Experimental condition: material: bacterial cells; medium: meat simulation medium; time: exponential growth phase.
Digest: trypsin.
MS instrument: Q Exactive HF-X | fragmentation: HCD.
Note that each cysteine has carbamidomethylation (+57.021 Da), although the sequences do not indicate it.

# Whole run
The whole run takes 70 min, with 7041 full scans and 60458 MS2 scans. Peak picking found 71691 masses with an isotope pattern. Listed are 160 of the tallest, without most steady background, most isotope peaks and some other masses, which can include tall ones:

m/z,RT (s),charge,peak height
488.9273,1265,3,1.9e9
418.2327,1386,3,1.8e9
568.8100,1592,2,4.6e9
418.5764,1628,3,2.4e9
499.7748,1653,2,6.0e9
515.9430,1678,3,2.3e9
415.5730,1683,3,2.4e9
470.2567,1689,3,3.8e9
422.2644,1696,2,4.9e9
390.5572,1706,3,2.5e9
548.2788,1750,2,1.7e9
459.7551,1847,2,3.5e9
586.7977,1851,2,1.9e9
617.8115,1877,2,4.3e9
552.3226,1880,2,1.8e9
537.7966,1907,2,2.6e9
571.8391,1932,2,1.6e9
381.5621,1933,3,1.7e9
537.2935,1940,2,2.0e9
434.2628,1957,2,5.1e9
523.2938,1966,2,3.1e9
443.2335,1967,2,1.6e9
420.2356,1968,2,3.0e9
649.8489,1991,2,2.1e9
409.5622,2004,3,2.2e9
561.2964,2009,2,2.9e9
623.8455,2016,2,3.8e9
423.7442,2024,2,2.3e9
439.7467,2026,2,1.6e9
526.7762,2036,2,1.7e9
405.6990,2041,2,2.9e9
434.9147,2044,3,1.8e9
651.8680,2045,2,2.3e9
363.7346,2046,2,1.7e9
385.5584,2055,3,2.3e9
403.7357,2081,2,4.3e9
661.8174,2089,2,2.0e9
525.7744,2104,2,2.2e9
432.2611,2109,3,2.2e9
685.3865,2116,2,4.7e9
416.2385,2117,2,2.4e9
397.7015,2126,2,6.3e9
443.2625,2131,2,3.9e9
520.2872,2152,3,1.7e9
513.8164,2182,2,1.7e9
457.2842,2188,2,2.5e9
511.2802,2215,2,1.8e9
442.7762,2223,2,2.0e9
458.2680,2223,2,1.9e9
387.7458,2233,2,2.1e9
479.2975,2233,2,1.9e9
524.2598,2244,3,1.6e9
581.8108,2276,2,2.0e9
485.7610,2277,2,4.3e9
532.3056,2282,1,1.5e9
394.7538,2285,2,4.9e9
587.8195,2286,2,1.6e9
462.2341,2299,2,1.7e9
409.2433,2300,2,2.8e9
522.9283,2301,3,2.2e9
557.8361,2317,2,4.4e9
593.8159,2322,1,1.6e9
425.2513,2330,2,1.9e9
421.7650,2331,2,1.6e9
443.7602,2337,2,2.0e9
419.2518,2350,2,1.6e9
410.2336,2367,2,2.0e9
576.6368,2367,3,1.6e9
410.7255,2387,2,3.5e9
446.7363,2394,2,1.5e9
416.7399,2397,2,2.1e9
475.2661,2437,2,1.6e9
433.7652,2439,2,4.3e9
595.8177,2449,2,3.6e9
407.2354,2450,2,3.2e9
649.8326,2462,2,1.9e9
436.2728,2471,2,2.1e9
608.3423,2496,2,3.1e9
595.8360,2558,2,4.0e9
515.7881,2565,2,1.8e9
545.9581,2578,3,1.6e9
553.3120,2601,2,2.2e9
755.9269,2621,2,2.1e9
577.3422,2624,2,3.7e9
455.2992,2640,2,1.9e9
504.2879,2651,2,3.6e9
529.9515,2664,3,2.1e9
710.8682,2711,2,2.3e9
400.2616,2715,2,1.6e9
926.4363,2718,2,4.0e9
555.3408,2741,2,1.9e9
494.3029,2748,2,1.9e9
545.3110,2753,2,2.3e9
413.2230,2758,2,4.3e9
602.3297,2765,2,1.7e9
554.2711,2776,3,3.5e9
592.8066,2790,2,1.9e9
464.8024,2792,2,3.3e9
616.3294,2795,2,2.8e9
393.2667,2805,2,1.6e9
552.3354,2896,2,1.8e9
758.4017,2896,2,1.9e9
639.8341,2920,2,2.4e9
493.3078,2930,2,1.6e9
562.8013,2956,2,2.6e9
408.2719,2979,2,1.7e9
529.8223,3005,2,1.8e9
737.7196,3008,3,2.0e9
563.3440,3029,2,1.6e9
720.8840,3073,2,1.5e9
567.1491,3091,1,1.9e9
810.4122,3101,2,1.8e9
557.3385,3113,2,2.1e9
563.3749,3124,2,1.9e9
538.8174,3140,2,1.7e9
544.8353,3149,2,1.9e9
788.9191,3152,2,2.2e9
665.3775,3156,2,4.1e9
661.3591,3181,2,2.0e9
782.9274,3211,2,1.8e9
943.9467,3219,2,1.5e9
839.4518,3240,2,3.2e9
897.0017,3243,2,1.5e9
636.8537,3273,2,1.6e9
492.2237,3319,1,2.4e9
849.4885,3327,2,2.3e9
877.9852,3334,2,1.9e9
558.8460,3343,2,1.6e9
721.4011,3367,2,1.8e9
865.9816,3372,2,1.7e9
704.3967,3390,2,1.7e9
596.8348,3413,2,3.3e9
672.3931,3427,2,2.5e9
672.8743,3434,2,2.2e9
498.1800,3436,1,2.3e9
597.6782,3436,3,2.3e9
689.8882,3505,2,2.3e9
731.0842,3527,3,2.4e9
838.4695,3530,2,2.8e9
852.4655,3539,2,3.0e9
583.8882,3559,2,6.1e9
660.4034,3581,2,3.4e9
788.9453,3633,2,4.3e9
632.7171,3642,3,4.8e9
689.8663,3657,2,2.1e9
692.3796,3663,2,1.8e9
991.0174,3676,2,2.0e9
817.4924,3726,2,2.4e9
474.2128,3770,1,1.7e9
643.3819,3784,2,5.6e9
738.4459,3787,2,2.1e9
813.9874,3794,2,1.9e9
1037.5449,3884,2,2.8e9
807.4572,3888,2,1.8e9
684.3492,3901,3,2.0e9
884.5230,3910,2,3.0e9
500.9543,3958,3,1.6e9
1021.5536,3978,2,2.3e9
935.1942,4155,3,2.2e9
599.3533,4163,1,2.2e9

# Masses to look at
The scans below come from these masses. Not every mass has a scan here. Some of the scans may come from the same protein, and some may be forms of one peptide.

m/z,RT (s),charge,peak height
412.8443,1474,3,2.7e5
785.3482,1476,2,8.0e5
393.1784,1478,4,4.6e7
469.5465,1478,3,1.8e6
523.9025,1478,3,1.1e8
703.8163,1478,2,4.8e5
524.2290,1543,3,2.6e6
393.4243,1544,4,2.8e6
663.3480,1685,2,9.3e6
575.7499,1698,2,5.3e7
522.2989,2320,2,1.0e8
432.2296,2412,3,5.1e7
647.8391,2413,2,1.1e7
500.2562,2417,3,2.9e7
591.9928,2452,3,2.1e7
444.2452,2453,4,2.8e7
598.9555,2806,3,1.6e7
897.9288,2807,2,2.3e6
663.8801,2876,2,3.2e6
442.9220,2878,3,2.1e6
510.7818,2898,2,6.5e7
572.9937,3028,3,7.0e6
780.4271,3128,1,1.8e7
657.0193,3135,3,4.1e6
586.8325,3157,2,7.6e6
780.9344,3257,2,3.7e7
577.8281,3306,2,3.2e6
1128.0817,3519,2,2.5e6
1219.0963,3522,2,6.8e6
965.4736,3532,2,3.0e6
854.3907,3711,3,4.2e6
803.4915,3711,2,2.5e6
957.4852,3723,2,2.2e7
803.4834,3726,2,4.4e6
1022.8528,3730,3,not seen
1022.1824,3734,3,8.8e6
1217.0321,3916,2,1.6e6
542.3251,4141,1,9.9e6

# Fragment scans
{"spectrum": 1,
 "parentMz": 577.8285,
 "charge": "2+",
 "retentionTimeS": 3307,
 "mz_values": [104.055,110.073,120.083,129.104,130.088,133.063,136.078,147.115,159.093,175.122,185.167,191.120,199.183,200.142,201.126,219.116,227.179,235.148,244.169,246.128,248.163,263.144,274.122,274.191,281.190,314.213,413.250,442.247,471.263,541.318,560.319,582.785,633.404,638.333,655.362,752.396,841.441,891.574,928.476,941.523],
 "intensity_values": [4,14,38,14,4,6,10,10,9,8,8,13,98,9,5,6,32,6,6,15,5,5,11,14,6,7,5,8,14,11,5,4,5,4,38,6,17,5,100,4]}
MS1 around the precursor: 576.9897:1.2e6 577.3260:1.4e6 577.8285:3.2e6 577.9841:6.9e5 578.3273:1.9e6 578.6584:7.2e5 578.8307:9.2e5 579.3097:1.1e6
Possible sequences:
- LISWNVN[Ammonia-loss]GIR [75%]
Protein: Apurinic/apyrimidinic endonuclease (xth, A0A1D2LXK3), if the peptide is right
Labelled peaks: 175.122 is y1, 442.247 is y4, 541.318 is y5, 655.362 is y6, 841.441 is y7, 928.476 is y8, 227.179 is b2, 314.213 is b3, 638.333 is y6-NH3, 199.183 is a2, 201.126 is internal IS, 246.128 is internal SW-CO, 274.122 is internal SW, 159.093 is imm. W

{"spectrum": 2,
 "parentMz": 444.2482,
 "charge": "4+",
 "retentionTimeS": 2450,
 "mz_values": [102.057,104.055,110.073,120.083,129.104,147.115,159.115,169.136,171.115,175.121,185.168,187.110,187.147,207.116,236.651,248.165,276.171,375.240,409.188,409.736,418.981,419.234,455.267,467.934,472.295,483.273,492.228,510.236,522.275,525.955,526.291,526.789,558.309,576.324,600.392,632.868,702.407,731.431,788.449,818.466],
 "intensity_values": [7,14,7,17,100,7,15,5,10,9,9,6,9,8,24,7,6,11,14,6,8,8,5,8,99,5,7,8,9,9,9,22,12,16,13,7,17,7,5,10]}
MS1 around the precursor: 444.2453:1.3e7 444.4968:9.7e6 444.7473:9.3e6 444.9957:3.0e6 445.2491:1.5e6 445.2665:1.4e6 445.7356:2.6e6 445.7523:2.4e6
Possible sequences:
- TPSSHIVSFSMKPVTR [90%]
Protein: GntR family transcriptional regulator (BTBSAS_10168, A0A1D2KX73)
Labelled peaks: 175.121 is y1, 276.171 is y2, 375.240 is y3, 472.295 is y4, 236.651 is y4^2+, 600.392 is y5, 731.431 is y6, 818.466 is y7, 409.736 is y7^2+, 483.273 is y8^2+, 526.789 is y9^2+, 576.324 is y10^2+, 632.868 is y11^2+, 467.934 is y12^3+, 525.955 is y14^3+, 558.309 is y15^3+, 418.981 is y15^4+, 510.236 is b5, 455.267 is y4-NH3, 492.228 is b5-H2O, 171.115 is a2, 159.115 is internal VS-CO, 187.110 is internal VS, 409.188 is internal PSSH, 522.275 is internal PSSHI, 104.055 is imm. M, 110.073 is imm. H, 120.083 is imm. F, 419.234 is y15^4+ isotope, 526.291 is y14^3+ isotope

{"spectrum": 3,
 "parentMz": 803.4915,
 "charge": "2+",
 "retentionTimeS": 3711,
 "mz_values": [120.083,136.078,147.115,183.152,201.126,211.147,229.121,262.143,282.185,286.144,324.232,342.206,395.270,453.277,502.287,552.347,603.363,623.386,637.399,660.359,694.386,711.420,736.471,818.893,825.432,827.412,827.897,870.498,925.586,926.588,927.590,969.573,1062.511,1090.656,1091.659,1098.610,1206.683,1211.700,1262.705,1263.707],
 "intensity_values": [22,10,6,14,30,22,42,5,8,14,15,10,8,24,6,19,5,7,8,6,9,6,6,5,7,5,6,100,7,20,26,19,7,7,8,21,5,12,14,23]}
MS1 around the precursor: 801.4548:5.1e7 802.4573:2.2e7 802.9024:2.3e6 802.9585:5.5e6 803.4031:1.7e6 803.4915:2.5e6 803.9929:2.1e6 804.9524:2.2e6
Possible sequences:
- IAPLLEVPLGTPVMR [90%]
Protein: GntR family transcriptional regulator (BTBSAS_10168, A0A1D2KX73)
Labelled peaks: 502.287 is y4, 660.359 is y6, 870.498 is y8, 969.573 is y9, 1098.610 is y10, 1211.700 is y11, 711.420 is y13^2+, 282.185 is b3, 395.270 is b4, 637.399 is b6, 736.471 is b7, 324.232 is internal PLL, 342.206 is internal LEV, 453.277 is internal PLLE, 552.347 is internal PLLEV

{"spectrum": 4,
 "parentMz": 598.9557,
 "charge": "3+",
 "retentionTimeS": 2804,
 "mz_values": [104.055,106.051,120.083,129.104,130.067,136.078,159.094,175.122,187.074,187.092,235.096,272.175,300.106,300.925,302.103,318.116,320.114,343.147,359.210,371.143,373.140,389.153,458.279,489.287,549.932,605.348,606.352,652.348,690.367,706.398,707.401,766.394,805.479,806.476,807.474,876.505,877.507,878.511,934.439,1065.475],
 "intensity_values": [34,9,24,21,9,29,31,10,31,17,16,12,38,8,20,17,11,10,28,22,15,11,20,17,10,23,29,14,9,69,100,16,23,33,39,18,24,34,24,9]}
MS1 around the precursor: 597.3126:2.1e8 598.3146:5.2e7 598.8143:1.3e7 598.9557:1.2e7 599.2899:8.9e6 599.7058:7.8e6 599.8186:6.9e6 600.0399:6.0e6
Possible sequences:
- FPGYQSYWNYADRK [60%]
Protein: Apurinic/apyrimidinic endonuclease (xth, A0A1D2LXK3), if the peptide is right
Labelled peaks: 489.287 is y4, 652.348 is y5, 766.394 is y6, 934.439 is y7-H2O, 120.083 is imm. F, 136.078 is imm. Y, 159.094 is imm. W

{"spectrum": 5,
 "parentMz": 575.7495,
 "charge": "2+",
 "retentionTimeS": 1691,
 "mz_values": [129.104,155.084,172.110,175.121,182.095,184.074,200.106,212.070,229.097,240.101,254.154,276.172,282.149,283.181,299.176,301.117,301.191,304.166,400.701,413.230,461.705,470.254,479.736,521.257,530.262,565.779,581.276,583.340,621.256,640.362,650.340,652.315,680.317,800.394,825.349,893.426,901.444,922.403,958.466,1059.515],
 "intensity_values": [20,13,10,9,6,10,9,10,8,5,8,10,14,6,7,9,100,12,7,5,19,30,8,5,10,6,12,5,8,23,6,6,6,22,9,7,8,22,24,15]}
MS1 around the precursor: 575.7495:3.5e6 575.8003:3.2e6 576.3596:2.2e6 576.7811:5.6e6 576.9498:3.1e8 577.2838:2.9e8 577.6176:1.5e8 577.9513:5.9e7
Possible sequences:
- NNPGFSDDER [99%]
Protein: Apurinic/apyrimidinic endonuclease (xth, A0A1D2LXK3)
Labelled peaks: 175.121 is y1, 304.166 is y2, 621.256 is y5, 825.349 is y7, 922.403 is y8, 461.705 is y8^2+, 229.097 is b2, 212.070 is b2-NH3

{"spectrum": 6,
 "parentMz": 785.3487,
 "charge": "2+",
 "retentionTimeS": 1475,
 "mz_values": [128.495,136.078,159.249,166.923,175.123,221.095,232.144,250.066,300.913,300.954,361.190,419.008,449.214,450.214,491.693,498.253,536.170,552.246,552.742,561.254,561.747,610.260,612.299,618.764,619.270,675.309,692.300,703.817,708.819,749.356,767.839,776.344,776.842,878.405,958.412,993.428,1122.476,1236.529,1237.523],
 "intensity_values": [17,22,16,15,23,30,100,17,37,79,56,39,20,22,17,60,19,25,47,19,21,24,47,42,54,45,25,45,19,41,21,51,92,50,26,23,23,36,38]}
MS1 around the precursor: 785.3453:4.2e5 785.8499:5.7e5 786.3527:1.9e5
Possible sequences:
- YGIDQDEHNHEGR [99%]
Protein: Apurinic/apyrimidinic endonuclease (xth, A0A1D2LXK3)
Labelled peaks: 175.123 is y1, 232.144 is y2, 361.190 is y3, 498.253 is y4, 612.299 is y5, 749.356 is y6, 878.405 is y7, 993.428 is y8, 561.254 is y9^2+, 1236.529 is y10, 618.764 is y10^2+, 675.309 is y11^2+, 703.817 is y12^2+, 221.095 is b2, 449.214 is b4, 692.300 is b6, 958.412 is b8, 552.246 is y9-H2O^2+, 552.742 is y9-NH3^2+, 776.344 is prec-H2O^2+, 776.842 is prec-NH3^2+, 136.078 is imm. Y, 619.270 is y10^2+ isotope, 1237.523 is y10 isotope

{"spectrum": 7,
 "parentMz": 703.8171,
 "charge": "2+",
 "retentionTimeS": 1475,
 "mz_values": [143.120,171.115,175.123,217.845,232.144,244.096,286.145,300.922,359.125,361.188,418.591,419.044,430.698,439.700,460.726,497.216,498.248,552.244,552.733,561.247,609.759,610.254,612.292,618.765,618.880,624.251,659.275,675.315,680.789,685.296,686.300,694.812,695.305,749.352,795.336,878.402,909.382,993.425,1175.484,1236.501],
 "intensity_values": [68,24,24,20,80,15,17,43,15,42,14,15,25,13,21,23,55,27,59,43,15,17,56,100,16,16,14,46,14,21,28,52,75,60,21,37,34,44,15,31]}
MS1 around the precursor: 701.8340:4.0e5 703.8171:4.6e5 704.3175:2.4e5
Compared with scan 6, this peptide measures about 163.06 Da lighter. The two peak together, so the shorter may have broken off the longer in the ion source. Shared peaks include that scan's y3, y4, y5, y6, y7, y8, y9^2+ and y10^2+. Moved by the same mass: that scan's b4 to 286.145 (b3 here), b8 to 795.336 (b7 here).
Possible sequences:
- GIDQDEHNHEGR [99%]
Protein: Apurinic/apyrimidinic endonuclease (xth, A0A1D2LXK3)
Labelled peaks: 175.123 is y1, 232.144 is y2, 361.188 is y3, 498.248 is y4, 612.292 is y5, 749.352 is y6, 878.402 is y7, 439.700 is y7^2+, 993.425 is y8, 497.216 is y8^2+, 561.247 is y9^2+, 618.765 is y10^2+, 171.115 is b2, 286.145 is b3, 795.336 is b7, 909.382 is b8, 1175.484 is b10, 430.698 is y7-H2O^2+, 552.244 is y9-H2O^2+, 552.733 is y9-NH3^2+, 609.759 is y10-H2O^2+, 143.120 is a2, 694.812 is prec-H2O^2+, 695.305 is prec-NH3^2+, 244.096 is internal DQ, 359.125 is internal DQD

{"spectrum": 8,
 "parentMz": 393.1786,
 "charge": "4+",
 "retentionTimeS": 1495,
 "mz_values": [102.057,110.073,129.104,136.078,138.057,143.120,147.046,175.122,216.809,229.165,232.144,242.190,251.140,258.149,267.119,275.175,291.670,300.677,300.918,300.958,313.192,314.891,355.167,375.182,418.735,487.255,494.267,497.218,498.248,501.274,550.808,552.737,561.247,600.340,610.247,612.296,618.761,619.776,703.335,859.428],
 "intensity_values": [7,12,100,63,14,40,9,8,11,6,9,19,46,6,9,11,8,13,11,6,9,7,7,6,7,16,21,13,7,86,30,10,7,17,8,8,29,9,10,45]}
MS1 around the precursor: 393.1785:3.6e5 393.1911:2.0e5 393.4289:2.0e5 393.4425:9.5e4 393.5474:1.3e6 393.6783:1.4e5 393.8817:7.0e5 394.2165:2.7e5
Same neutral mass as scan 6, in a different charge state and at about the same time. The peaks in common include that scan's y1, y2, y4, y5, y9^2+ and y10^2+.
Possible sequences:
- YGIDQDEHNHEGR [99%]
Protein: Apurinic/apyrimidinic endonuclease (xth, A0A1D2LXK3)
Labelled peaks: 175.122 is y1, 232.144 is y2, 498.248 is y4, 612.296 is y5, 375.182 is y6^2+, 497.218 is y8^2+, 561.247 is y9^2+, 618.761 is y10^2+, 552.737 is y9-NH3^2+, 610.247 is y10-NH3^2+, 102.057 is imm. E, 110.073 is imm. H, 136.078 is imm. Y

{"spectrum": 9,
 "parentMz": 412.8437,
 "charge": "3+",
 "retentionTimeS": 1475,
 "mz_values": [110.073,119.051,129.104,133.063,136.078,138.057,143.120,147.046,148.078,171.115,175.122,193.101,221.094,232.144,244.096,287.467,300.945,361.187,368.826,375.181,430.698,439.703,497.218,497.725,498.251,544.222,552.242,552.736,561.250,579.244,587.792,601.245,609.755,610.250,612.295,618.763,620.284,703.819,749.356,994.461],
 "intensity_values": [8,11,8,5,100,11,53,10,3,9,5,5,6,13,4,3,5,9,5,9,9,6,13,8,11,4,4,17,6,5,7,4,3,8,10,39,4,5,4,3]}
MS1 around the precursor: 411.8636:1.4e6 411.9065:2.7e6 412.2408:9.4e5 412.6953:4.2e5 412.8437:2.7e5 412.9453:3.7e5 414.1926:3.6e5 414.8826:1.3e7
Against scan 7, the neutral mass is about 170.11 Da lighter. The peaks in common include scan 7's y2, y3, y4, y5, y6, y7^2+, y8^2+ and y9^2+.
Possible sequences:
- DQDEHNHEGR [99%]
Protein: Apurinic/apyrimidinic endonuclease (xth, A0A1D2LXK3)
Labelled peaks: 175.122 is y1, 232.144 is y2, 361.187 is y3, 498.251 is y4, 612.295 is y5, 749.356 is y6, 375.181 is y6^2+, 439.703 is y7^2+, 497.218 is y8^2+, 561.250 is y9^2+, 244.096 is b2, 430.698 is y7-H2O^2+, 552.242 is y9-H2O^2+, 552.736 is y9-NH3^2+, 618.763 is prec^2+, 110.073 is imm. H

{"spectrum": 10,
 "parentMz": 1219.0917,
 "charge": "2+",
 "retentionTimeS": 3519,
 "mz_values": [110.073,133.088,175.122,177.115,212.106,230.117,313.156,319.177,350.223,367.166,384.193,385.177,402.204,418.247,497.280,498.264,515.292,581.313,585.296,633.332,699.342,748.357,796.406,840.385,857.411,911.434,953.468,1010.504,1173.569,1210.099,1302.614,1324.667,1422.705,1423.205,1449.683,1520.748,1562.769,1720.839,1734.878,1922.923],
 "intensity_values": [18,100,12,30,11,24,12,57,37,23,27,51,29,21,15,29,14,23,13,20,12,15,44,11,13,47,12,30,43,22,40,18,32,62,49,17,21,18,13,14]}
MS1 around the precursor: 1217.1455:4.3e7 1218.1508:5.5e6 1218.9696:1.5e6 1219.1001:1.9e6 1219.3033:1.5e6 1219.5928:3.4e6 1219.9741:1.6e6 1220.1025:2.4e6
Possible sequences:
- QTTALSDGTLFEYVDSQYVGSR [90%]
Protein: GntR family transcriptional regulator (BTBSAS_10168, A0A1D2KX73)
Labelled peaks: 175.122 is y1, 319.177 is y3, 418.247 is y4, 581.313 is y5, 796.406 is y7, 911.434 is y8, 1010.504 is y9, 1173.569 is y10, 1302.614 is y11, 1449.683 is y12, 1562.769 is y13, 1720.839 is y15, 230.117 is b2, 402.204 is b4, 515.292 is b5, 212.106 is b2-H2O, 313.156 is b3-H2O, 384.193 is b4-H2O, 385.177 is b4-NH3, 497.280 is b5-H2O, 498.264 is b5-NH3, 585.296 is b6-NH3, 699.342 is b7-H2O, 857.411 is b9-H2O, 1210.099 is prec-H2O^2+

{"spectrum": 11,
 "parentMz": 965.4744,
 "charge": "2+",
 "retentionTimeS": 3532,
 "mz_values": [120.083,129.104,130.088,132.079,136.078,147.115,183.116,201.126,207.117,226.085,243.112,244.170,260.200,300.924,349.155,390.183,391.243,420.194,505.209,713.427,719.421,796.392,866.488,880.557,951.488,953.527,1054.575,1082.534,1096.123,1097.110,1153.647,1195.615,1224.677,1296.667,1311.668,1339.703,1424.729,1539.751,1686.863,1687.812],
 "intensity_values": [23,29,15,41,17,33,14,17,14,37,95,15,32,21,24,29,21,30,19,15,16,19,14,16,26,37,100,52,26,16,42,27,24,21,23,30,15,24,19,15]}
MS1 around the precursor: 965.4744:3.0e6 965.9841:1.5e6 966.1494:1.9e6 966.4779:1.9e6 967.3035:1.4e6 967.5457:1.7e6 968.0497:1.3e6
Possible sequences:
- VTENM[Oxidation]DAVTSFTNLMLK [90%]
Protein: GntR family transcriptional regulator (BTBSAS_10168, A0A1D2KX73)
Labelled peaks: 147.115 is y1, 260.200 is y2, 391.243 is y3, 719.421 is y6, 866.488 is y7, 953.527 is y8, 1054.575 is y9, 1153.647 is y10, 1224.677 is y11, 1339.703 is y12, 201.126 is b2, 129.104 is y1-H2O, 130.088 is y1-NH3, 183.116 is b2-H2O, 120.083 is imm. F

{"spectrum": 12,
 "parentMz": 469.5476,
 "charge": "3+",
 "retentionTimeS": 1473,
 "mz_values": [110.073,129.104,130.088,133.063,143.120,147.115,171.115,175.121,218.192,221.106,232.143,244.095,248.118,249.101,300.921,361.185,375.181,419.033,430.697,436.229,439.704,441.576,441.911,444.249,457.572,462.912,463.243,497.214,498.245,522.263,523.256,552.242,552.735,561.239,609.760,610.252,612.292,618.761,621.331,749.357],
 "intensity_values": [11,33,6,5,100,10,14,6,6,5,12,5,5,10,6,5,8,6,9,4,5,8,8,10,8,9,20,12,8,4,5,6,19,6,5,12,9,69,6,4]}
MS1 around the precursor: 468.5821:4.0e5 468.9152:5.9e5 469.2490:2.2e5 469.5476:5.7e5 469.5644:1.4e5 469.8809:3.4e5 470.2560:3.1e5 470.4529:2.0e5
Same neutral mass as scan 7, in a different charge state and at about the same time. Shared peaks include that scan's y3, y4, y5, y6, y7^2+, y8^2+, y9^2+ and y10^2+.
Possible sequences:
- GIDQDEHNHEGR [99%]
Protein: Apurinic/apyrimidinic endonuclease (xth, A0A1D2LXK3)
Labelled peaks: 175.121 is y1, 232.143 is y2, 361.185 is y3, 498.245 is y4, 612.292 is y5, 749.357 is y6, 375.181 is y6^2+, 439.704 is y7^2+, 497.214 is y8^2+, 561.239 is y9^2+, 618.761 is y10^2+, 171.115 is b2, 430.697 is y7-H2O^2+, 552.242 is y9-H2O^2+, 552.735 is y9-NH3^2+, 609.760 is y10-H2O^2+, 610.252 is y10-NH3^2+, 143.120 is a2, 244.095 is internal DQ, 110.073 is imm. H

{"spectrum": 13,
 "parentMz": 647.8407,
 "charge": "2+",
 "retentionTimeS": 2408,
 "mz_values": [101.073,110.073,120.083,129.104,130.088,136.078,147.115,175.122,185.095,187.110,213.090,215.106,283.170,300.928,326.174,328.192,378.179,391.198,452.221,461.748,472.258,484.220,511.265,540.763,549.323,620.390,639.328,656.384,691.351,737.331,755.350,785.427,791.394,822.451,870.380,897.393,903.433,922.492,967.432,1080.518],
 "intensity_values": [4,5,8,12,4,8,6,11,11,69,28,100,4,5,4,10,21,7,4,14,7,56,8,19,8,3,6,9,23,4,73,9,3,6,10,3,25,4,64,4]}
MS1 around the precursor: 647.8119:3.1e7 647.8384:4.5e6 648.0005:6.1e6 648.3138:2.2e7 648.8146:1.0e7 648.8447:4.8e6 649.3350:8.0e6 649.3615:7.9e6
Possible sequences:
- WSVHEAIPAER [90%]
Protein: GntR family transcriptional regulator (BTBSAS_10168, A0A1D2KX73)
Labelled peaks: 175.122 is y1, 472.258 is y4, 656.384 is y6, 785.427 is y7, 922.492 is y8, 461.748 is y8^2+, 639.328 is prec-NH3^2+, 110.073 is imm. H

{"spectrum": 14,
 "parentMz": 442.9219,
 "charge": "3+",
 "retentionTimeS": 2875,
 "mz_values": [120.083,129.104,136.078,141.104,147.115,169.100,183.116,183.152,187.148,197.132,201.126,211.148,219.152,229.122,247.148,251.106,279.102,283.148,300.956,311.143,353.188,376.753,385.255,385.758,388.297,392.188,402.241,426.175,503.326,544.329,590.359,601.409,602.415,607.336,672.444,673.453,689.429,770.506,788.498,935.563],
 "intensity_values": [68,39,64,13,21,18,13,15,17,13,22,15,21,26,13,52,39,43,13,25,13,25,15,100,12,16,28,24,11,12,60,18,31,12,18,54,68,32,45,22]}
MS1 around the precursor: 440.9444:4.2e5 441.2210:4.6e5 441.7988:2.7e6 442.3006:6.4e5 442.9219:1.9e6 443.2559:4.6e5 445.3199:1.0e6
Possible sequences:
- IDYFVVSDKLK [99%]
Protein: Apurinic/apyrimidinic endonuclease (xth, A0A1D2LXK3)
Labelled peaks: 147.115 is y1, 388.297 is y3, 503.326 is y4, 590.359 is y5, 689.429 is y6, 788.498 is y7, 935.563 is y8, 607.336 is y10^2+, 229.122 is b2, 392.188 is b3, 129.104 is y1-H2O, 201.126 is a2, 426.175 is internal DYF, 120.083 is imm. F, 136.078 is imm. Y

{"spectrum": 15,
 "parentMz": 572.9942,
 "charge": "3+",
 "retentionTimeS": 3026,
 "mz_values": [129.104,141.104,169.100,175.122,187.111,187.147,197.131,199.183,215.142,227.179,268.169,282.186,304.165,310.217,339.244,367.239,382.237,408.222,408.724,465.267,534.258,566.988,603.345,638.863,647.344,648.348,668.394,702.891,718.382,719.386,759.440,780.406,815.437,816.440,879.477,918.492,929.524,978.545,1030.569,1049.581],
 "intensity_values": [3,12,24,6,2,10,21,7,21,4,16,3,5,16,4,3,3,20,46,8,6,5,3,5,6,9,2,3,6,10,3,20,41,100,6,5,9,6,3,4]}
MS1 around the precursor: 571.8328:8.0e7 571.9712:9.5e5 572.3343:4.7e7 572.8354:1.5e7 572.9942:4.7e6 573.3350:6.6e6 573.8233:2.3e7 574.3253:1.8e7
Possible sequences:
- QAIQALVDDGVLYRR [90%]
Protein: GntR family transcriptional regulator (BTBSAS_10168, A0A1D2KX73)
Labelled peaks: 175.122 is y1, 382.237 is y6^2+, 603.345 is y10^2+, 638.863 is y11^2+, 702.891 is y12^2+, 759.440 is y13^2+, 566.988 is prec-H2O^3+
Likely also present: LTIPALTEER, 2+, precursor 571.83. Ions: 215.142 is b2, 304.165 is y2, 534.258 is y4, 647.344 is y5, 718.382 is y6, 815.437 is y7

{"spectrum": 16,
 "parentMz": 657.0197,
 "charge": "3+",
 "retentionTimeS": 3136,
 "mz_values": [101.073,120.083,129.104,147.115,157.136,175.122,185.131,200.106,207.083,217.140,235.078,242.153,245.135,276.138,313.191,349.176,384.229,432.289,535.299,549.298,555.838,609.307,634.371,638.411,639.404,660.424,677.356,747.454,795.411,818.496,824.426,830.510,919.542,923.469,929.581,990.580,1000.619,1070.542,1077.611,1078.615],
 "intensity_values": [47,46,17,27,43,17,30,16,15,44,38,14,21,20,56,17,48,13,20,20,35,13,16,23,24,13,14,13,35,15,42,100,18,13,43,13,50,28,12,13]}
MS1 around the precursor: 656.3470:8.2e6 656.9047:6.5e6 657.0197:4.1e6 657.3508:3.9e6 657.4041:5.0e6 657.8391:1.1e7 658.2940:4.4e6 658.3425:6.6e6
Possible sequences:
- LTRDELTNSLFQTVSDK selected as M+2 [90%]
Protein: GntR family transcriptional regulator (BTBSAS_10168, A0A1D2KX73)
Labelled peaks: 147.115 is y1, 349.176 is y3, 549.298 is y5, 677.356 is y6, 824.426 is y7, 129.104 is y1-H2O, 101.073 is imm. Q, 120.083 is imm. F

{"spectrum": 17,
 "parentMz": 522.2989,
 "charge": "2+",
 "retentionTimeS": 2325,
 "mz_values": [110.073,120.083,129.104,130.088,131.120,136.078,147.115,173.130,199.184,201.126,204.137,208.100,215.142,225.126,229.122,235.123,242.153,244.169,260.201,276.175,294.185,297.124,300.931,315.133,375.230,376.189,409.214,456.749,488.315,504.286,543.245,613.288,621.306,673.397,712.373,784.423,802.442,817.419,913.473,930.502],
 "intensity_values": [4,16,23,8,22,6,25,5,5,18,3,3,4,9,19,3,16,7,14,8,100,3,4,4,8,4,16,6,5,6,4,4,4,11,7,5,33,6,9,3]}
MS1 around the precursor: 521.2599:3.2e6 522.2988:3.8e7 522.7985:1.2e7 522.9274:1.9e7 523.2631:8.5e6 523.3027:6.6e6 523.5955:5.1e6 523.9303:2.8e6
Possible sequences:
- LQEGQIDLK [99%]
Protein: Apurinic/apyrimidinic endonuclease (xth, A0A1D2LXK3)
Labelled peaks: 147.115 is y1, 260.201 is y2, 375.230 is y3, 488.315 is y4, 673.397 is y6, 802.442 is y7, 930.502 is y8, 242.153 is b2, 129.104 is y1-H2O, 130.088 is y1-NH3, 913.473 is y8-NH3, 456.749 is y8-H2O^2+, 225.126 is b2-NH3, 297.124 is internal QEG-H2O, 315.133 is internal QEG

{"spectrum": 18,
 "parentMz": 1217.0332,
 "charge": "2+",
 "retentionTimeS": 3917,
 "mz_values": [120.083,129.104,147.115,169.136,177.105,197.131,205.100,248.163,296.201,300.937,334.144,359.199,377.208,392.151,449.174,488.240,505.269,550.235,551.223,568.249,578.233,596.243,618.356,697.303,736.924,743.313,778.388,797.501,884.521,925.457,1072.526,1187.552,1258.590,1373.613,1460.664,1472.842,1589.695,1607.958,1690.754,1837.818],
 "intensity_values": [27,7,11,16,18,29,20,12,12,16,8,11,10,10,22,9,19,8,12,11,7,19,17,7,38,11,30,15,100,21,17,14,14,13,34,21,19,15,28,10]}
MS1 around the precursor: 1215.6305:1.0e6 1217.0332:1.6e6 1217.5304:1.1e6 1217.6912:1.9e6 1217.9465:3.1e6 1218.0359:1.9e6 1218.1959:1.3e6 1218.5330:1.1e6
Possible sequences:
- GFEDFFTESDADFFCLQETK [99%]
Protein: Apurinic/apyrimidinic endonuclease (xth, A0A1D2LXK3)
Labelled peaks: 147.115 is y1, 248.163 is y2, 377.208 is y3, 505.269 is y4, 618.356 is y5, 778.388 is y6, 925.457 is y7, 1072.526 is y8, 1187.552 is y9, 1258.590 is y10, 1373.613 is y11, 1460.664 is y12, 1589.695 is y13, 1690.754 is y14, 1837.818 is y15, 205.100 is b2, 334.144 is b3, 449.174 is b4, 596.243 is b5, 743.313 is b6, 129.104 is y1-H2O, 359.199 is y3-H2O, 488.240 is y4-NH3, 578.233 is b5-H2O, 177.105 is a2, 568.249 is a5, 392.151 is internal FED, 120.083 is imm. F

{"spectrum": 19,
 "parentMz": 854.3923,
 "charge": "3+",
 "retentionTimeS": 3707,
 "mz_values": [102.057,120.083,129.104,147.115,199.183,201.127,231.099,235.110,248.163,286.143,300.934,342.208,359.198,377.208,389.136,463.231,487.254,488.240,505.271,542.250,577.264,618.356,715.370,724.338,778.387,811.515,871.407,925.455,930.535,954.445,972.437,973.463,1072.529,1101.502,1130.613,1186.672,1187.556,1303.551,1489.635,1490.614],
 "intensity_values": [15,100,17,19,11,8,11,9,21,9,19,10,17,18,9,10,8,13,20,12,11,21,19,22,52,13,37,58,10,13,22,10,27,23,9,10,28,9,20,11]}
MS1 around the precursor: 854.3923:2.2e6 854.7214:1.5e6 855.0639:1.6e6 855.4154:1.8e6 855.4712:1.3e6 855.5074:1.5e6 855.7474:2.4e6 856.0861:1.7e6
Against scan 18, the neutral mass is about 128.10 Da heavier. Shared peaks include scan 18's y2, y3, y4, y5, y6, y7, y8 and y9. Shifted by that mass: that scan's b4 to 577.264 (b5 here), b5 to 724.338 (b6 here), b6 to 871.407 (b7 here).
Possible sequences:
- KGFEDFFTESDADFFCLQETK [99%]
Protein: Apurinic/apyrimidinic endonuclease (xth, A0A1D2LXK3)
Labelled peaks: 147.115 is y1, 248.163 is y2, 377.208 is y3, 505.271 is y4, 618.356 is y5, 778.387 is y6, 925.455 is y7, 463.231 is y7^2+, 1072.529 is y8, 1187.556 is y9, 577.264 is b5, 724.338 is b6, 871.407 is b7, 1101.502 is b9, 1303.551 is b11, 1489.635 is b13, 129.104 is y1-H2O, 359.198 is y3-H2O, 487.254 is y4-H2O, 488.240 is y4-NH3, 954.445 is b8-H2O, 542.250 is b9-H2O^2+, 231.099 is internal TE, 389.136 is internal SDAD, 102.057 is imm. E, 120.083 is imm. F

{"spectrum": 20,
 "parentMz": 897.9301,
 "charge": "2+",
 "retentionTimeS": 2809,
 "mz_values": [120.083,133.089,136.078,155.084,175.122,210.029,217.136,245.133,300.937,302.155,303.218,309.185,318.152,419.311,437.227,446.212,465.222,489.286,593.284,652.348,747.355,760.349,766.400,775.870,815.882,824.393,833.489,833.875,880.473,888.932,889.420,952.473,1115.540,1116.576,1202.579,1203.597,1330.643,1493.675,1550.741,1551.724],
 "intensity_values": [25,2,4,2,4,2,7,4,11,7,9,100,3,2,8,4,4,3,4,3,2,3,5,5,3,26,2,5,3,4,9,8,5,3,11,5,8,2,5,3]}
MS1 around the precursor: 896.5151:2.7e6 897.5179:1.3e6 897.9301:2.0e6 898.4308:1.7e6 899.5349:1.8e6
Possible sequences:
- FPGYQSYWNYADRK [99%]
Protein: Apurinic/apyrimidinic endonuclease (xth, A0A1D2LXK3)
Labelled peaks: 303.218 is y2, 489.286 is y4, 652.348 is y5, 766.400 is y6, 952.473 is y7, 1115.540 is y8, 1202.579 is y9, 1330.643 is y10, 1493.675 is y11, 747.355 is y11^2+, 1550.741 is y12, 775.870 is y12^2+, 824.393 is y13^2+, 245.133 is b2, 302.155 is b3, 465.222 is b4, 593.284 is b5, 815.882 is y13-NH3^2+, 217.136 is a2, 437.227 is a4, 888.932 is prec-H2O^2+, 889.420 is prec-NH3^2+, 155.084 is internal PG, 318.152 is internal PGY, 446.212 is internal PGYQ, 120.083 is imm. F, 136.078 is imm. Y

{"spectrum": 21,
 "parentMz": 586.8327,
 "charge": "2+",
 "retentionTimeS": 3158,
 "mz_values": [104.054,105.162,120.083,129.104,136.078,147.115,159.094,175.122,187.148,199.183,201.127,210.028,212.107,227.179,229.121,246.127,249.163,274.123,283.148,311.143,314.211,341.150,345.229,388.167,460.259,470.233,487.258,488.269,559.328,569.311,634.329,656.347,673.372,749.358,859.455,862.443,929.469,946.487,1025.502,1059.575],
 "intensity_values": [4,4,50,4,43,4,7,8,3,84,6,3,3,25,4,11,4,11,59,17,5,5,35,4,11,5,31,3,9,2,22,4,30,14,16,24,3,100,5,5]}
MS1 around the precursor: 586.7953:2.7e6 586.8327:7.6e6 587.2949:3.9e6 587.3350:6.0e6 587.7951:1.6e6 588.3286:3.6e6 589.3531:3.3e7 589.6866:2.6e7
Possible sequences:
- LISWNVN[Deamidated]GIR [99%]
Protein: Apurinic/apyrimidinic endonuclease (xth, A0A1D2LXK3)
Labelled peaks: 175.122 is y1, 345.229 is y3, 460.259 is y4, 559.328 is y5, 673.372 is y6, 859.455 is y7, 946.487 is y8, 1059.575 is y9, 227.179 is b2, 314.211 is b3, 656.347 is y6-NH3, 929.469 is y8-NH3, 199.183 is a2, 201.127 is internal IS, 246.127 is internal SW-CO, 274.123 is internal SW, 388.167 is internal SWN, 159.094 is imm. W

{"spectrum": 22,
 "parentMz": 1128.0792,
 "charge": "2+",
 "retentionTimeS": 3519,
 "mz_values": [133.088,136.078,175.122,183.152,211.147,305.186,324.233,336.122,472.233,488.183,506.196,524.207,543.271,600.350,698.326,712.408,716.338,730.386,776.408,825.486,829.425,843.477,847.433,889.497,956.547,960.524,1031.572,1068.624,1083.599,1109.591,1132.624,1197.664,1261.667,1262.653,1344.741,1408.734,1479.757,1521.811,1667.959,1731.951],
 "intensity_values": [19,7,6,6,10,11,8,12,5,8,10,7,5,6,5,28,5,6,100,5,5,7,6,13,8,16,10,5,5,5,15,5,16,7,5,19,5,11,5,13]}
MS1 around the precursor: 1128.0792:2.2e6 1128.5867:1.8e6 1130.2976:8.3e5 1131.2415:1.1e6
Possible sequences:
- YGDSTPILFETAAIPM[Oxidation]NIASK [99%]
Protein: GntR family transcriptional regulator (BTBSAS_10168, A0A1D2KX73)
Labelled peaks: 305.186 is y3, 776.408 is y7, 889.497 is y8, 960.524 is y9, 1031.572 is y10, 1132.624 is y11, 1261.667 is y12, 1408.734 is y13, 1521.811 is y14, 1731.951 is y16, 336.122 is b3, 524.207 is b5, 847.433 is b8, 1479.757 is b14, 712.408 is y7-CH4SO, 1068.624 is y11-CH4SO, 1197.664 is y12-CH4SO, 1344.741 is y13-CH4SO, 1667.959 is y16-CH4SO, 506.196 is b5-H2O, 716.338 is b7-H2O, 829.425 is b8-H2O, 183.152 is internal PI-CO, 211.147 is internal PI, 324.233 is internal PIL, 472.233 is internal IPM[Oxidation]N, 543.271 is internal PM[Oxidation]NIA, 600.350 is internal PILFE, 136.078 is imm. Y

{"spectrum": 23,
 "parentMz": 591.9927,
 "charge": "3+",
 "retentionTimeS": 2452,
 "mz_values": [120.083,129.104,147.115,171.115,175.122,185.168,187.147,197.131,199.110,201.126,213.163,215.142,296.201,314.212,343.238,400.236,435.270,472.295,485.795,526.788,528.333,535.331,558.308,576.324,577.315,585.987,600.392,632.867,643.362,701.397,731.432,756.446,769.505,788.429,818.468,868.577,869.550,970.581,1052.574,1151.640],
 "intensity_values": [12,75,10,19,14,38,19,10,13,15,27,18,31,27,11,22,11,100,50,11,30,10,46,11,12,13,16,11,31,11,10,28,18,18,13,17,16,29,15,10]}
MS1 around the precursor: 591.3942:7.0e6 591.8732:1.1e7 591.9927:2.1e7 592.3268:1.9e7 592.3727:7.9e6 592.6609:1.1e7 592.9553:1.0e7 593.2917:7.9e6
The same neutral mass as scan 2, at another charge and at about the same time. Recurring here: scan 2's y4, y5, y6, y7, y9^2+, y10^2+, y11^2+ and y15^3+.
Possible sequences:
- TPSSHIVSFSMKPVTR [99%]
Protein: GntR family transcriptional regulator (BTBSAS_10168, A0A1D2KX73)
Labelled peaks: 175.122 is y1, 472.295 is y4, 600.392 is y5, 731.432 is y6, 818.468 is y7, 1052.574 is y9, 526.788 is y9^2+, 1151.640 is y10, 576.324 is y10^2+, 632.867 is y11^2+, 701.397 is y12^2+, 788.429 is y14^2+, 558.308 is y15^3+, 199.110 is b2, 171.115 is a2, 585.987 is prec-H2O^3+, 120.083 is imm. F
Likely also present: LVTLLDKPAGR, 2+, precursor 591.87. Ions: 213.163 is b2, 314.212 is b3, 400.236 is y4, 528.333 is y5, 643.362 is y6, 756.446 is y7, 970.581 is y9

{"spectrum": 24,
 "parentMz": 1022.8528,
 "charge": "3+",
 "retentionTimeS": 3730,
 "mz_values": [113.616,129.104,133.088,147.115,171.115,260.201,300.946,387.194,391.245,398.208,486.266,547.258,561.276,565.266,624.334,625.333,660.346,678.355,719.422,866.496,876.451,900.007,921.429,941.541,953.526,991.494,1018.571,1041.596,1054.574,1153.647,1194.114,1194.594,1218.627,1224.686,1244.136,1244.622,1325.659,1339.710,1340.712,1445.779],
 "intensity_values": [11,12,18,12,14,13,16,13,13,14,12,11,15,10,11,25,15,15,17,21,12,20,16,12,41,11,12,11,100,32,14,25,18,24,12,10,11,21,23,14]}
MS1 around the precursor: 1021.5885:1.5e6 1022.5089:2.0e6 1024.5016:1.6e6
Possible sequences:
- IGSGTYVSEEKVTEN[Deamidated]MDAVTSFTNLMLK selected as M+1 [70%]
- IGSGTYVSEEKVTENMDAVTSFTNLMLK selected as M+2 [15%]
Protein: GntR family transcriptional regulator (BTBSAS_10168, A0A1D2KX73)
Labelled peaks (best match): 147.115 is y1, 260.201 is y2, 391.245 is y3, 719.422 is y6, 866.496 is y7, 953.526 is y8, 1054.574 is y9, 1153.647 is y10, 1224.686 is y11, 1339.710 is y12, 1194.594 is y21^2+, 1325.659 is y23^2+, 171.115 is b2, 678.355 is b7, 921.429 is b17^2+, 129.104 is y1-H2O, 398.208 is b5-H2O, 561.276 is b6-H2O, 660.346 is b7-H2O, 387.194 is internal EEK, 486.266 is internal EEKV, 1340.712 is y12 isotope

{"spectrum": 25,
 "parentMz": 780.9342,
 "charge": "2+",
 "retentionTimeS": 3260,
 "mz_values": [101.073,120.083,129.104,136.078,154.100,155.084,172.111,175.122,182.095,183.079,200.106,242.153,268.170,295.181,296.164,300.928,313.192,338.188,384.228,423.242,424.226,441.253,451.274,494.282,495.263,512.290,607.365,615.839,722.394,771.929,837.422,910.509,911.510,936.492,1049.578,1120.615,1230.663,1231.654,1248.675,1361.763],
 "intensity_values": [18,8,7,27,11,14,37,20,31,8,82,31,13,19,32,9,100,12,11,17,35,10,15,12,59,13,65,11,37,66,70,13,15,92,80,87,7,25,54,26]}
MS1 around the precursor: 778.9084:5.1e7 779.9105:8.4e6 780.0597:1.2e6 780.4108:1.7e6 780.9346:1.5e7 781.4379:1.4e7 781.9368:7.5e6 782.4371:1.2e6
Possible sequences:
- QAIQALVDDGVLYR [99%]
Protein: GntR family transcriptional regulator (BTBSAS_10168, A0A1D2KX73)
Labelled peaks: 175.122 is y1, 338.188 is y2, 451.274 is y3, 607.365 is y5, 722.394 is y6, 837.422 is y7, 936.492 is y8, 1049.578 is y9, 1120.615 is y10, 1248.675 is y11, 1361.763 is y12, 200.106 is b2, 313.192 is b3, 441.253 is b4, 512.290 is b5, 1230.663 is y11-H2O, 1231.654 is y11-NH3, 615.839 is y11-H2O^2+, 182.095 is b2-H2O, 183.079 is b2-NH3, 295.181 is b3-H2O, 296.164 is b3-NH3, 423.242 is b4-H2O, 424.226 is b4-NH3, 494.282 is b5-H2O, 495.263 is b5-NH3, 101.073 is a1, 172.111 is a2, 771.929 is prec-H2O^2+, 242.153 is internal IQ, 384.228 is internal AIQA, 136.078 is imm. Y

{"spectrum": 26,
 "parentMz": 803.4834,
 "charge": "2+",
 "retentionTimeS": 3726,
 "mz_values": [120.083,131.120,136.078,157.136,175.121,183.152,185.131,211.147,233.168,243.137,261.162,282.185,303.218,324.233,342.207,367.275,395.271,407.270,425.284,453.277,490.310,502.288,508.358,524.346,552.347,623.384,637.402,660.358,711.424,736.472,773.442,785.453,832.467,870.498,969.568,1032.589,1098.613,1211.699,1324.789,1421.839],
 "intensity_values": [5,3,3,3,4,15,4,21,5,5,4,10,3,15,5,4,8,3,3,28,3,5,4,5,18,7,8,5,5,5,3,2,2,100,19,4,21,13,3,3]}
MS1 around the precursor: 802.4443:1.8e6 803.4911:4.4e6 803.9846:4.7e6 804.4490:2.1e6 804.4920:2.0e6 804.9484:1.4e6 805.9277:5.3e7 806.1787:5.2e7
Same precursor as scan 3 and at about the same time. The peaks in common include scan 3's b7, y4, y6, y8, y9, y10, y11 and y13^2+.
Possible sequences:
- IAPLLEVPLGTPVMR [99%]
Protein: GntR family transcriptional regulator (BTBSAS_10168, A0A1D2KX73)
Labelled peaks: 175.121 is y1, 502.288 is y4, 660.358 is y6, 773.442 is y7, 870.498 is y8, 969.568 is y9, 1098.613 is y10, 1211.699 is y11, 1324.789 is y12, 1421.839 is y13, 711.424 is y13^2+, 185.131 is b2, 282.185 is b3, 395.271 is b4, 508.358 is b5, 637.402 is b6, 736.472 is b7, 157.136 is a2, 367.275 is a4, 183.152 is internal PL-CO, 211.147 is internal PL, 243.137 is internal LE, 324.233 is internal PLL, 342.207 is internal LEV, 453.277 is internal PLLE, 552.347 is internal PLLEV

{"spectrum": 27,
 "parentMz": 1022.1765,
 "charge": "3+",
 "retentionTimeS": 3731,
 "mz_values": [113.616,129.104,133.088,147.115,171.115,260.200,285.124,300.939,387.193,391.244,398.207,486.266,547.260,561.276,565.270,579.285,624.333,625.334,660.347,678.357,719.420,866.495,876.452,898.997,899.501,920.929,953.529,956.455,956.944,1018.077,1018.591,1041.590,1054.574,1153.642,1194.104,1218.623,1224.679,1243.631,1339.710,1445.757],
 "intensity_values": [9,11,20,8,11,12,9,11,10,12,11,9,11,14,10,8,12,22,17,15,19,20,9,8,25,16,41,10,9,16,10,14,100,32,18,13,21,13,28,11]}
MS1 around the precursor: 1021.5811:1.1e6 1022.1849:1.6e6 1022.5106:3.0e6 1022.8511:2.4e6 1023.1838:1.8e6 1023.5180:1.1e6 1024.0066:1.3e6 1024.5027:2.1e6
Compared with scan 11, the neutral mass is about 1134.57 Da heavier. Recurring here: that scan's y3, y6, y7, y8, y9, y10, y11 and y12.
Possible sequences:
- IGSGTYVSEEKVTENMDAVTSFTNLMLK [90%]
Protein: GntR family transcriptional regulator (BTBSAS_10168, A0A1D2KX73)
Labelled peaks: 147.115 is y1, 260.200 is y2, 391.244 is y3, 719.420 is y6, 866.495 is y7, 953.529 is y8, 1054.574 is y9, 1153.642 is y10, 1224.679 is y11, 1339.710 is y12, 1194.104 is y21^2+, 1243.631 is y22^2+, 171.115 is b2, 579.285 is b6, 678.357 is b7, 920.929 is b17^2+, 956.455 is b18^2+, 129.104 is y1-H2O, 398.207 is b5-H2O, 561.276 is b6-H2O, 660.347 is b7-H2O, 387.193 is internal EEK, 486.266 is internal EEKV

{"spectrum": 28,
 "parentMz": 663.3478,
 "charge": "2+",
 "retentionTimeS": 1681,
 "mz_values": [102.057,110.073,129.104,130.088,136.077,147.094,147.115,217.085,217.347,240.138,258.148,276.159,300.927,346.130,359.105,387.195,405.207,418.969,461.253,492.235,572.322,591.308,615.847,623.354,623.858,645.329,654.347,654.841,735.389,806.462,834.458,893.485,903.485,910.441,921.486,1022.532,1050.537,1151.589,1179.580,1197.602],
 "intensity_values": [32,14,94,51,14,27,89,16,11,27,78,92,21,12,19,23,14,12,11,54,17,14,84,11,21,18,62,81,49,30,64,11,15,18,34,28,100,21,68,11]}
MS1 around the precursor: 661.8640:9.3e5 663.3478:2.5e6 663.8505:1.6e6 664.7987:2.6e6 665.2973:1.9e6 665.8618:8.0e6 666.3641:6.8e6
Possible sequences:
- RIGSGTYVSEEK [99%]
Protein: GntR family transcriptional regulator (BTBSAS_10168, A0A1D2KX73)
Labelled peaks: 147.115 is y1, 276.159 is y2, 405.207 is y3, 492.235 is y4, 591.308 is y5, 572.322 is b6, 735.389 is b7, 834.458 is b8, 921.486 is b9, 461.253 is b9^2+, 1050.537 is b10, 1179.580 is b11, 129.104 is y1-H2O, 130.088 is y1-NH3, 258.148 is y2-H2O, 387.195 is y3-H2O, 903.485 is b9-H2O, 806.462 is a8, 1151.589 is a11, 654.347 is prec-H2O^2+, 654.841 is prec-NH3^2+, 217.085 is internal SE, 346.130 is internal SEE, 102.057 is imm. E, 136.077 is imm. Y

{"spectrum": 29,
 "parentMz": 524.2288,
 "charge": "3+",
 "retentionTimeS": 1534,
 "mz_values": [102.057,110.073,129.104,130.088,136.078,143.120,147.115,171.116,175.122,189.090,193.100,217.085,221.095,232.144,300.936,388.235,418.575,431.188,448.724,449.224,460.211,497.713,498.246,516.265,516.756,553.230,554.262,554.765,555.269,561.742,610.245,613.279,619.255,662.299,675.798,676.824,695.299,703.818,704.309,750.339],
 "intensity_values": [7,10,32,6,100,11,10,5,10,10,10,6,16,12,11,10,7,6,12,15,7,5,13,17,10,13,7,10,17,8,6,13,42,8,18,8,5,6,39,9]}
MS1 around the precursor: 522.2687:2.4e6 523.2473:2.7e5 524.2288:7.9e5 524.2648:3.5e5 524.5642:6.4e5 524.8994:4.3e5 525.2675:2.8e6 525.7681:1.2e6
Compared with scan 8, the neutral mass is about 0.98 Da heavier. Recurring here: that scan's y1, y2 and y4. Shifted by that mass, divided by the ion's charge: scan 8's y5 to 613.279, y8^2+ to 497.713, y9^2+ to 561.742, y10^2+ to 619.255.
Possible sequences:
- YGIDQDEHN[Deamidated]HEGR [99%]
Protein: Apurinic/apyrimidinic endonuclease (xth, A0A1D2LXK3)
Labelled peaks: 175.122 is y1, 232.144 is y2, 498.246 is y4, 613.279 is y5, 750.339 is y6, 497.713 is y8^2+, 561.742 is y9^2+, 619.255 is y10^2+, 675.798 is y11^2+, 704.309 is y12^2+, 221.095 is b2, 431.188 is y7-H2O^2+, 553.230 is y9-NH3^2+, 610.245 is y10-H2O^2+, 695.299 is y12-H2O^2+, 193.100 is a2, 143.120 is internal GI-CO, 171.116 is internal GI, 102.057 is imm. E, 110.073 is imm. H, 136.078 is imm. Y

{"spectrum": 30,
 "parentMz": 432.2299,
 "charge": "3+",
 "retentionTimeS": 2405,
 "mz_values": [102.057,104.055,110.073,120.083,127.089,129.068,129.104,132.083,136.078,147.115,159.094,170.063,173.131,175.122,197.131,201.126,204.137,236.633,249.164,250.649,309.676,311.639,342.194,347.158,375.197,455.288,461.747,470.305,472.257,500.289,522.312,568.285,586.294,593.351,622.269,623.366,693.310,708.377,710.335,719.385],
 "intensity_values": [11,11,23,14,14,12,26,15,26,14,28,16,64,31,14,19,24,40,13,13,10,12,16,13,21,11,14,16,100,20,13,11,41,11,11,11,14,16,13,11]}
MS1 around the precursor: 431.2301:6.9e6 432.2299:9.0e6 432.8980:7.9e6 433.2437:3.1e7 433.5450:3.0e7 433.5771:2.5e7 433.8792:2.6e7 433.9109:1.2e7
Same neutral mass as scan 13, in a different charge state and at about the same time. The peaks in common include scan 13's y1, y4 and y8^2+.
Possible sequences:
- WSVHEAIPAER [99%]
Protein: GntR family transcriptional regulator (BTBSAS_10168, A0A1D2KX73)
Labelled peaks: 175.122 is y1, 472.257 is y4, 236.633 is y4^2+, 461.747 is y8^2+, 710.335 is b6, 102.057 is imm. E, 110.073 is imm. H, 159.094 is imm. W

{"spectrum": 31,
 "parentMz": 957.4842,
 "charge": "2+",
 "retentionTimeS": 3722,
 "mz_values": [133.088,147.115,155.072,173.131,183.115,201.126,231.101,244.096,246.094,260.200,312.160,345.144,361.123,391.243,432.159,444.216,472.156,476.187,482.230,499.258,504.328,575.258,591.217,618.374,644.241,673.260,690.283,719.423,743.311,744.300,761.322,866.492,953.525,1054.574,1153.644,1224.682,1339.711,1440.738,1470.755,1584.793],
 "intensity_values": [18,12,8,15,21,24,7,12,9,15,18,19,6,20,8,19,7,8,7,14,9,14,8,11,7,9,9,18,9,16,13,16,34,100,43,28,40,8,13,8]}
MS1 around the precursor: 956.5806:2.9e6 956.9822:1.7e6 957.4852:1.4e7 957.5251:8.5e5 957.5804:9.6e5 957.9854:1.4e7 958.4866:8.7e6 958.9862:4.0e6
Relative to scan 11, this peptide measures about 15.98 Da lighter. Recurring here: that scan's y3, y6, y7, y8, y9, y10, y11 and y12.
Possible sequences:
- VTENMDAVTSFTNLMLK [99%]
Protein: GntR family transcriptional regulator (BTBSAS_10168, A0A1D2KX73)
Labelled peaks: 147.115 is y1, 260.200 is y2, 391.243 is y3, 504.328 is y4, 618.374 is y5, 719.423 is y6, 866.492 is y7, 953.525 is y8, 1054.574 is y9, 1153.644 is y10, 1224.682 is y11, 1339.711 is y12, 1470.755 is y13, 1584.793 is y14, 201.126 is b2, 444.216 is b4, 575.258 is b5, 690.283 is b6, 761.322 is b7, 183.115 is b2-H2O, 312.160 is b3-H2O, 673.260 is b6-NH3, 743.311 is b7-H2O, 744.300 is b7-NH3, 173.131 is a2, 231.101 is internal TE, 244.096 is internal EN, 246.094 is internal NM, 345.144 is internal TEN, 361.123 is internal NMD, 432.159 is internal NMDA, 476.187 is internal TENM

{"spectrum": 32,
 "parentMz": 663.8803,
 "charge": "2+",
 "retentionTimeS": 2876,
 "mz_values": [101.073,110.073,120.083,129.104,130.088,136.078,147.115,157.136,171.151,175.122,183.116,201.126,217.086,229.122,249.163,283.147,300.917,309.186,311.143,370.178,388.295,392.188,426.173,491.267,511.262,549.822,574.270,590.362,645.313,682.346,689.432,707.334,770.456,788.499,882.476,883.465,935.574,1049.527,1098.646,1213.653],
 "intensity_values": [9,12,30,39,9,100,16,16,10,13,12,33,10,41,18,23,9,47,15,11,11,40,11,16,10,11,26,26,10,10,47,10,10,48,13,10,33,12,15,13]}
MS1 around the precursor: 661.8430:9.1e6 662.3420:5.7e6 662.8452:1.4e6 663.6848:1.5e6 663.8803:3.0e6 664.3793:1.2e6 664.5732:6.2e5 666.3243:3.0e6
The same neutral mass as scan 14, in a different charge state and at about the same time. Shared peaks include scan 14's b2, b3, y1, y3, y5, y6, y7 and y8.
Possible sequences:
- IDYFVVSDKLK [99%]
Protein: Apurinic/apyrimidinic endonuclease (xth, A0A1D2LXK3)
Labelled peaks: 147.115 is y1, 388.295 is y3, 590.362 is y5, 689.432 is y6, 788.499 is y7, 935.574 is y8, 1098.646 is y9, 549.822 is y9^2+, 1213.653 is y10, 229.122 is b2, 392.188 is b3, 129.104 is y1-H2O, 130.088 is y1-NH3, 201.126 is a2, 283.147 is internal YF-CO, 311.143 is internal YF, 426.173 is internal DYF, 120.083 is imm. F, 136.078 is imm. Y

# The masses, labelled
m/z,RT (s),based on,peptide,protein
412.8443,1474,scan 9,DQDEHNHEGR,xth
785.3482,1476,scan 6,YGIDQDEHNHEGR,xth
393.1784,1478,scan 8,YGIDQDEHNHEGR,xth
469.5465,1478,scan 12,GIDQDEHNHEGR,xth
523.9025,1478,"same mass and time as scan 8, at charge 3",YGIDQDEHNHEGR,xth
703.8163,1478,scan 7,GIDQDEHNHEGR,xth
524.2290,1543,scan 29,YGIDQDEHN[Deamidated]HEGR,xth
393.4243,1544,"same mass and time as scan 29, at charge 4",YGIDQDEHN[Deamidated]HEGR,xth
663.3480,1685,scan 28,RIGSGTYVSEEK,GntR family transcriptional regulator (A0A1D2KX73)
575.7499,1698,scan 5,NNPGFSDDER,xth
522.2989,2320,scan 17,LQEGQIDLK,xth
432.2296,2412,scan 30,WSVHEAIPAER,GntR family transcriptional regulator (A0A1D2KX73)
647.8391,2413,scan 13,WSVHEAIPAER,GntR family transcriptional regulator (A0A1D2KX73)
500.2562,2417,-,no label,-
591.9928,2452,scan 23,TPSSHIVSFSMKPVTR,GntR family transcriptional regulator (A0A1D2KX73)
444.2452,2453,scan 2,TPSSHIVSFSMKPVTR,GntR family transcriptional regulator (A0A1D2KX73)
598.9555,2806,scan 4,FPGYQSYWNYADRK (uncertain),"xth, if the peptide is right"
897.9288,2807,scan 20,FPGYQSYWNYADRK,xth
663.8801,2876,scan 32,IDYFVVSDKLK,xth
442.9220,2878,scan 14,IDYFVVSDKLK,xth
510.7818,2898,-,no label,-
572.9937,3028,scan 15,QAIQALVDDGVLYRR,GntR family transcriptional regulator (A0A1D2KX73)
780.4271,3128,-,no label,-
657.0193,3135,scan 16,LTRDELTNSLFQTVSDK selected as M+2,GntR family transcriptional regulator (A0A1D2KX73)
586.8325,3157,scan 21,LISWNVN[Deamidated]GIR,xth
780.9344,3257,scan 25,QAIQALVDDGVLYR,GntR family transcriptional regulator (A0A1D2KX73)
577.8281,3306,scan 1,LISWNVN[Ammonia-loss]GIR (uncertain),"xth, if the peptide is right"
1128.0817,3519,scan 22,YGDSTPILFETAAIPM[Oxidation]NIASK,GntR family transcriptional regulator (A0A1D2KX73)
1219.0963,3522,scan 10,QTTALSDGTLFEYVDSQYVGSR,GntR family transcriptional regulator (A0A1D2KX73)
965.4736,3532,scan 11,VTENM[Oxidation]DAVTSFTNLMLK,GntR family transcriptional regulator (A0A1D2KX73)
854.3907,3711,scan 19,KGFEDFFTESDADFFCLQETK,xth
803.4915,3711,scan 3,IAPLLEVPLGTPVMR,GntR family transcriptional regulator (A0A1D2KX73)
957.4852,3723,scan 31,VTENMDAVTSFTNLMLK,GntR family transcriptional regulator (A0A1D2KX73)
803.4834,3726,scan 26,IAPLLEVPLGTPVMR,GntR family transcriptional regulator (A0A1D2KX73)
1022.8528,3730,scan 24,IGSGTYVSEEKVTEN[Deamidated]MDAVTSFTNLMLK selected as M+1 (uncertain),GntR family transcriptional regulator (A0A1D2KX73)
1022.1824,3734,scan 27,IGSGTYVSEEKVTENMDAVTSFTNLMLK,GntR family transcriptional regulator (A0A1D2KX73)
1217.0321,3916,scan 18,GFEDFFTESDADFFCLQETK,xth
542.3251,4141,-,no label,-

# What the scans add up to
- Scans 2, 3, 10, 11, 13, 15, 16, 22, 23, 24, 25, 26, 27, 28, 30 and 31: 11 peptides of GntR family transcriptional regulator (BTBSAS_10168, A0A1D2KX73). These scans cover residues 27-37, 52-94, 98-113, 135-172, 193-207 and 210-231 of its 241 residues.
- Scans 5, 6, 7, 8, 9, 12, 14, 17, 18, 19, 20, 21, 29 and 32: 10 peptides of Apurinic/apyrimidinic endonuclease (xth, A0A1D2LXK3). These scans cover residues 3-12, 17-60, 78-90, 162-171 and 215-225 of its 251 residues. Scans 1 and 4 may belong here too.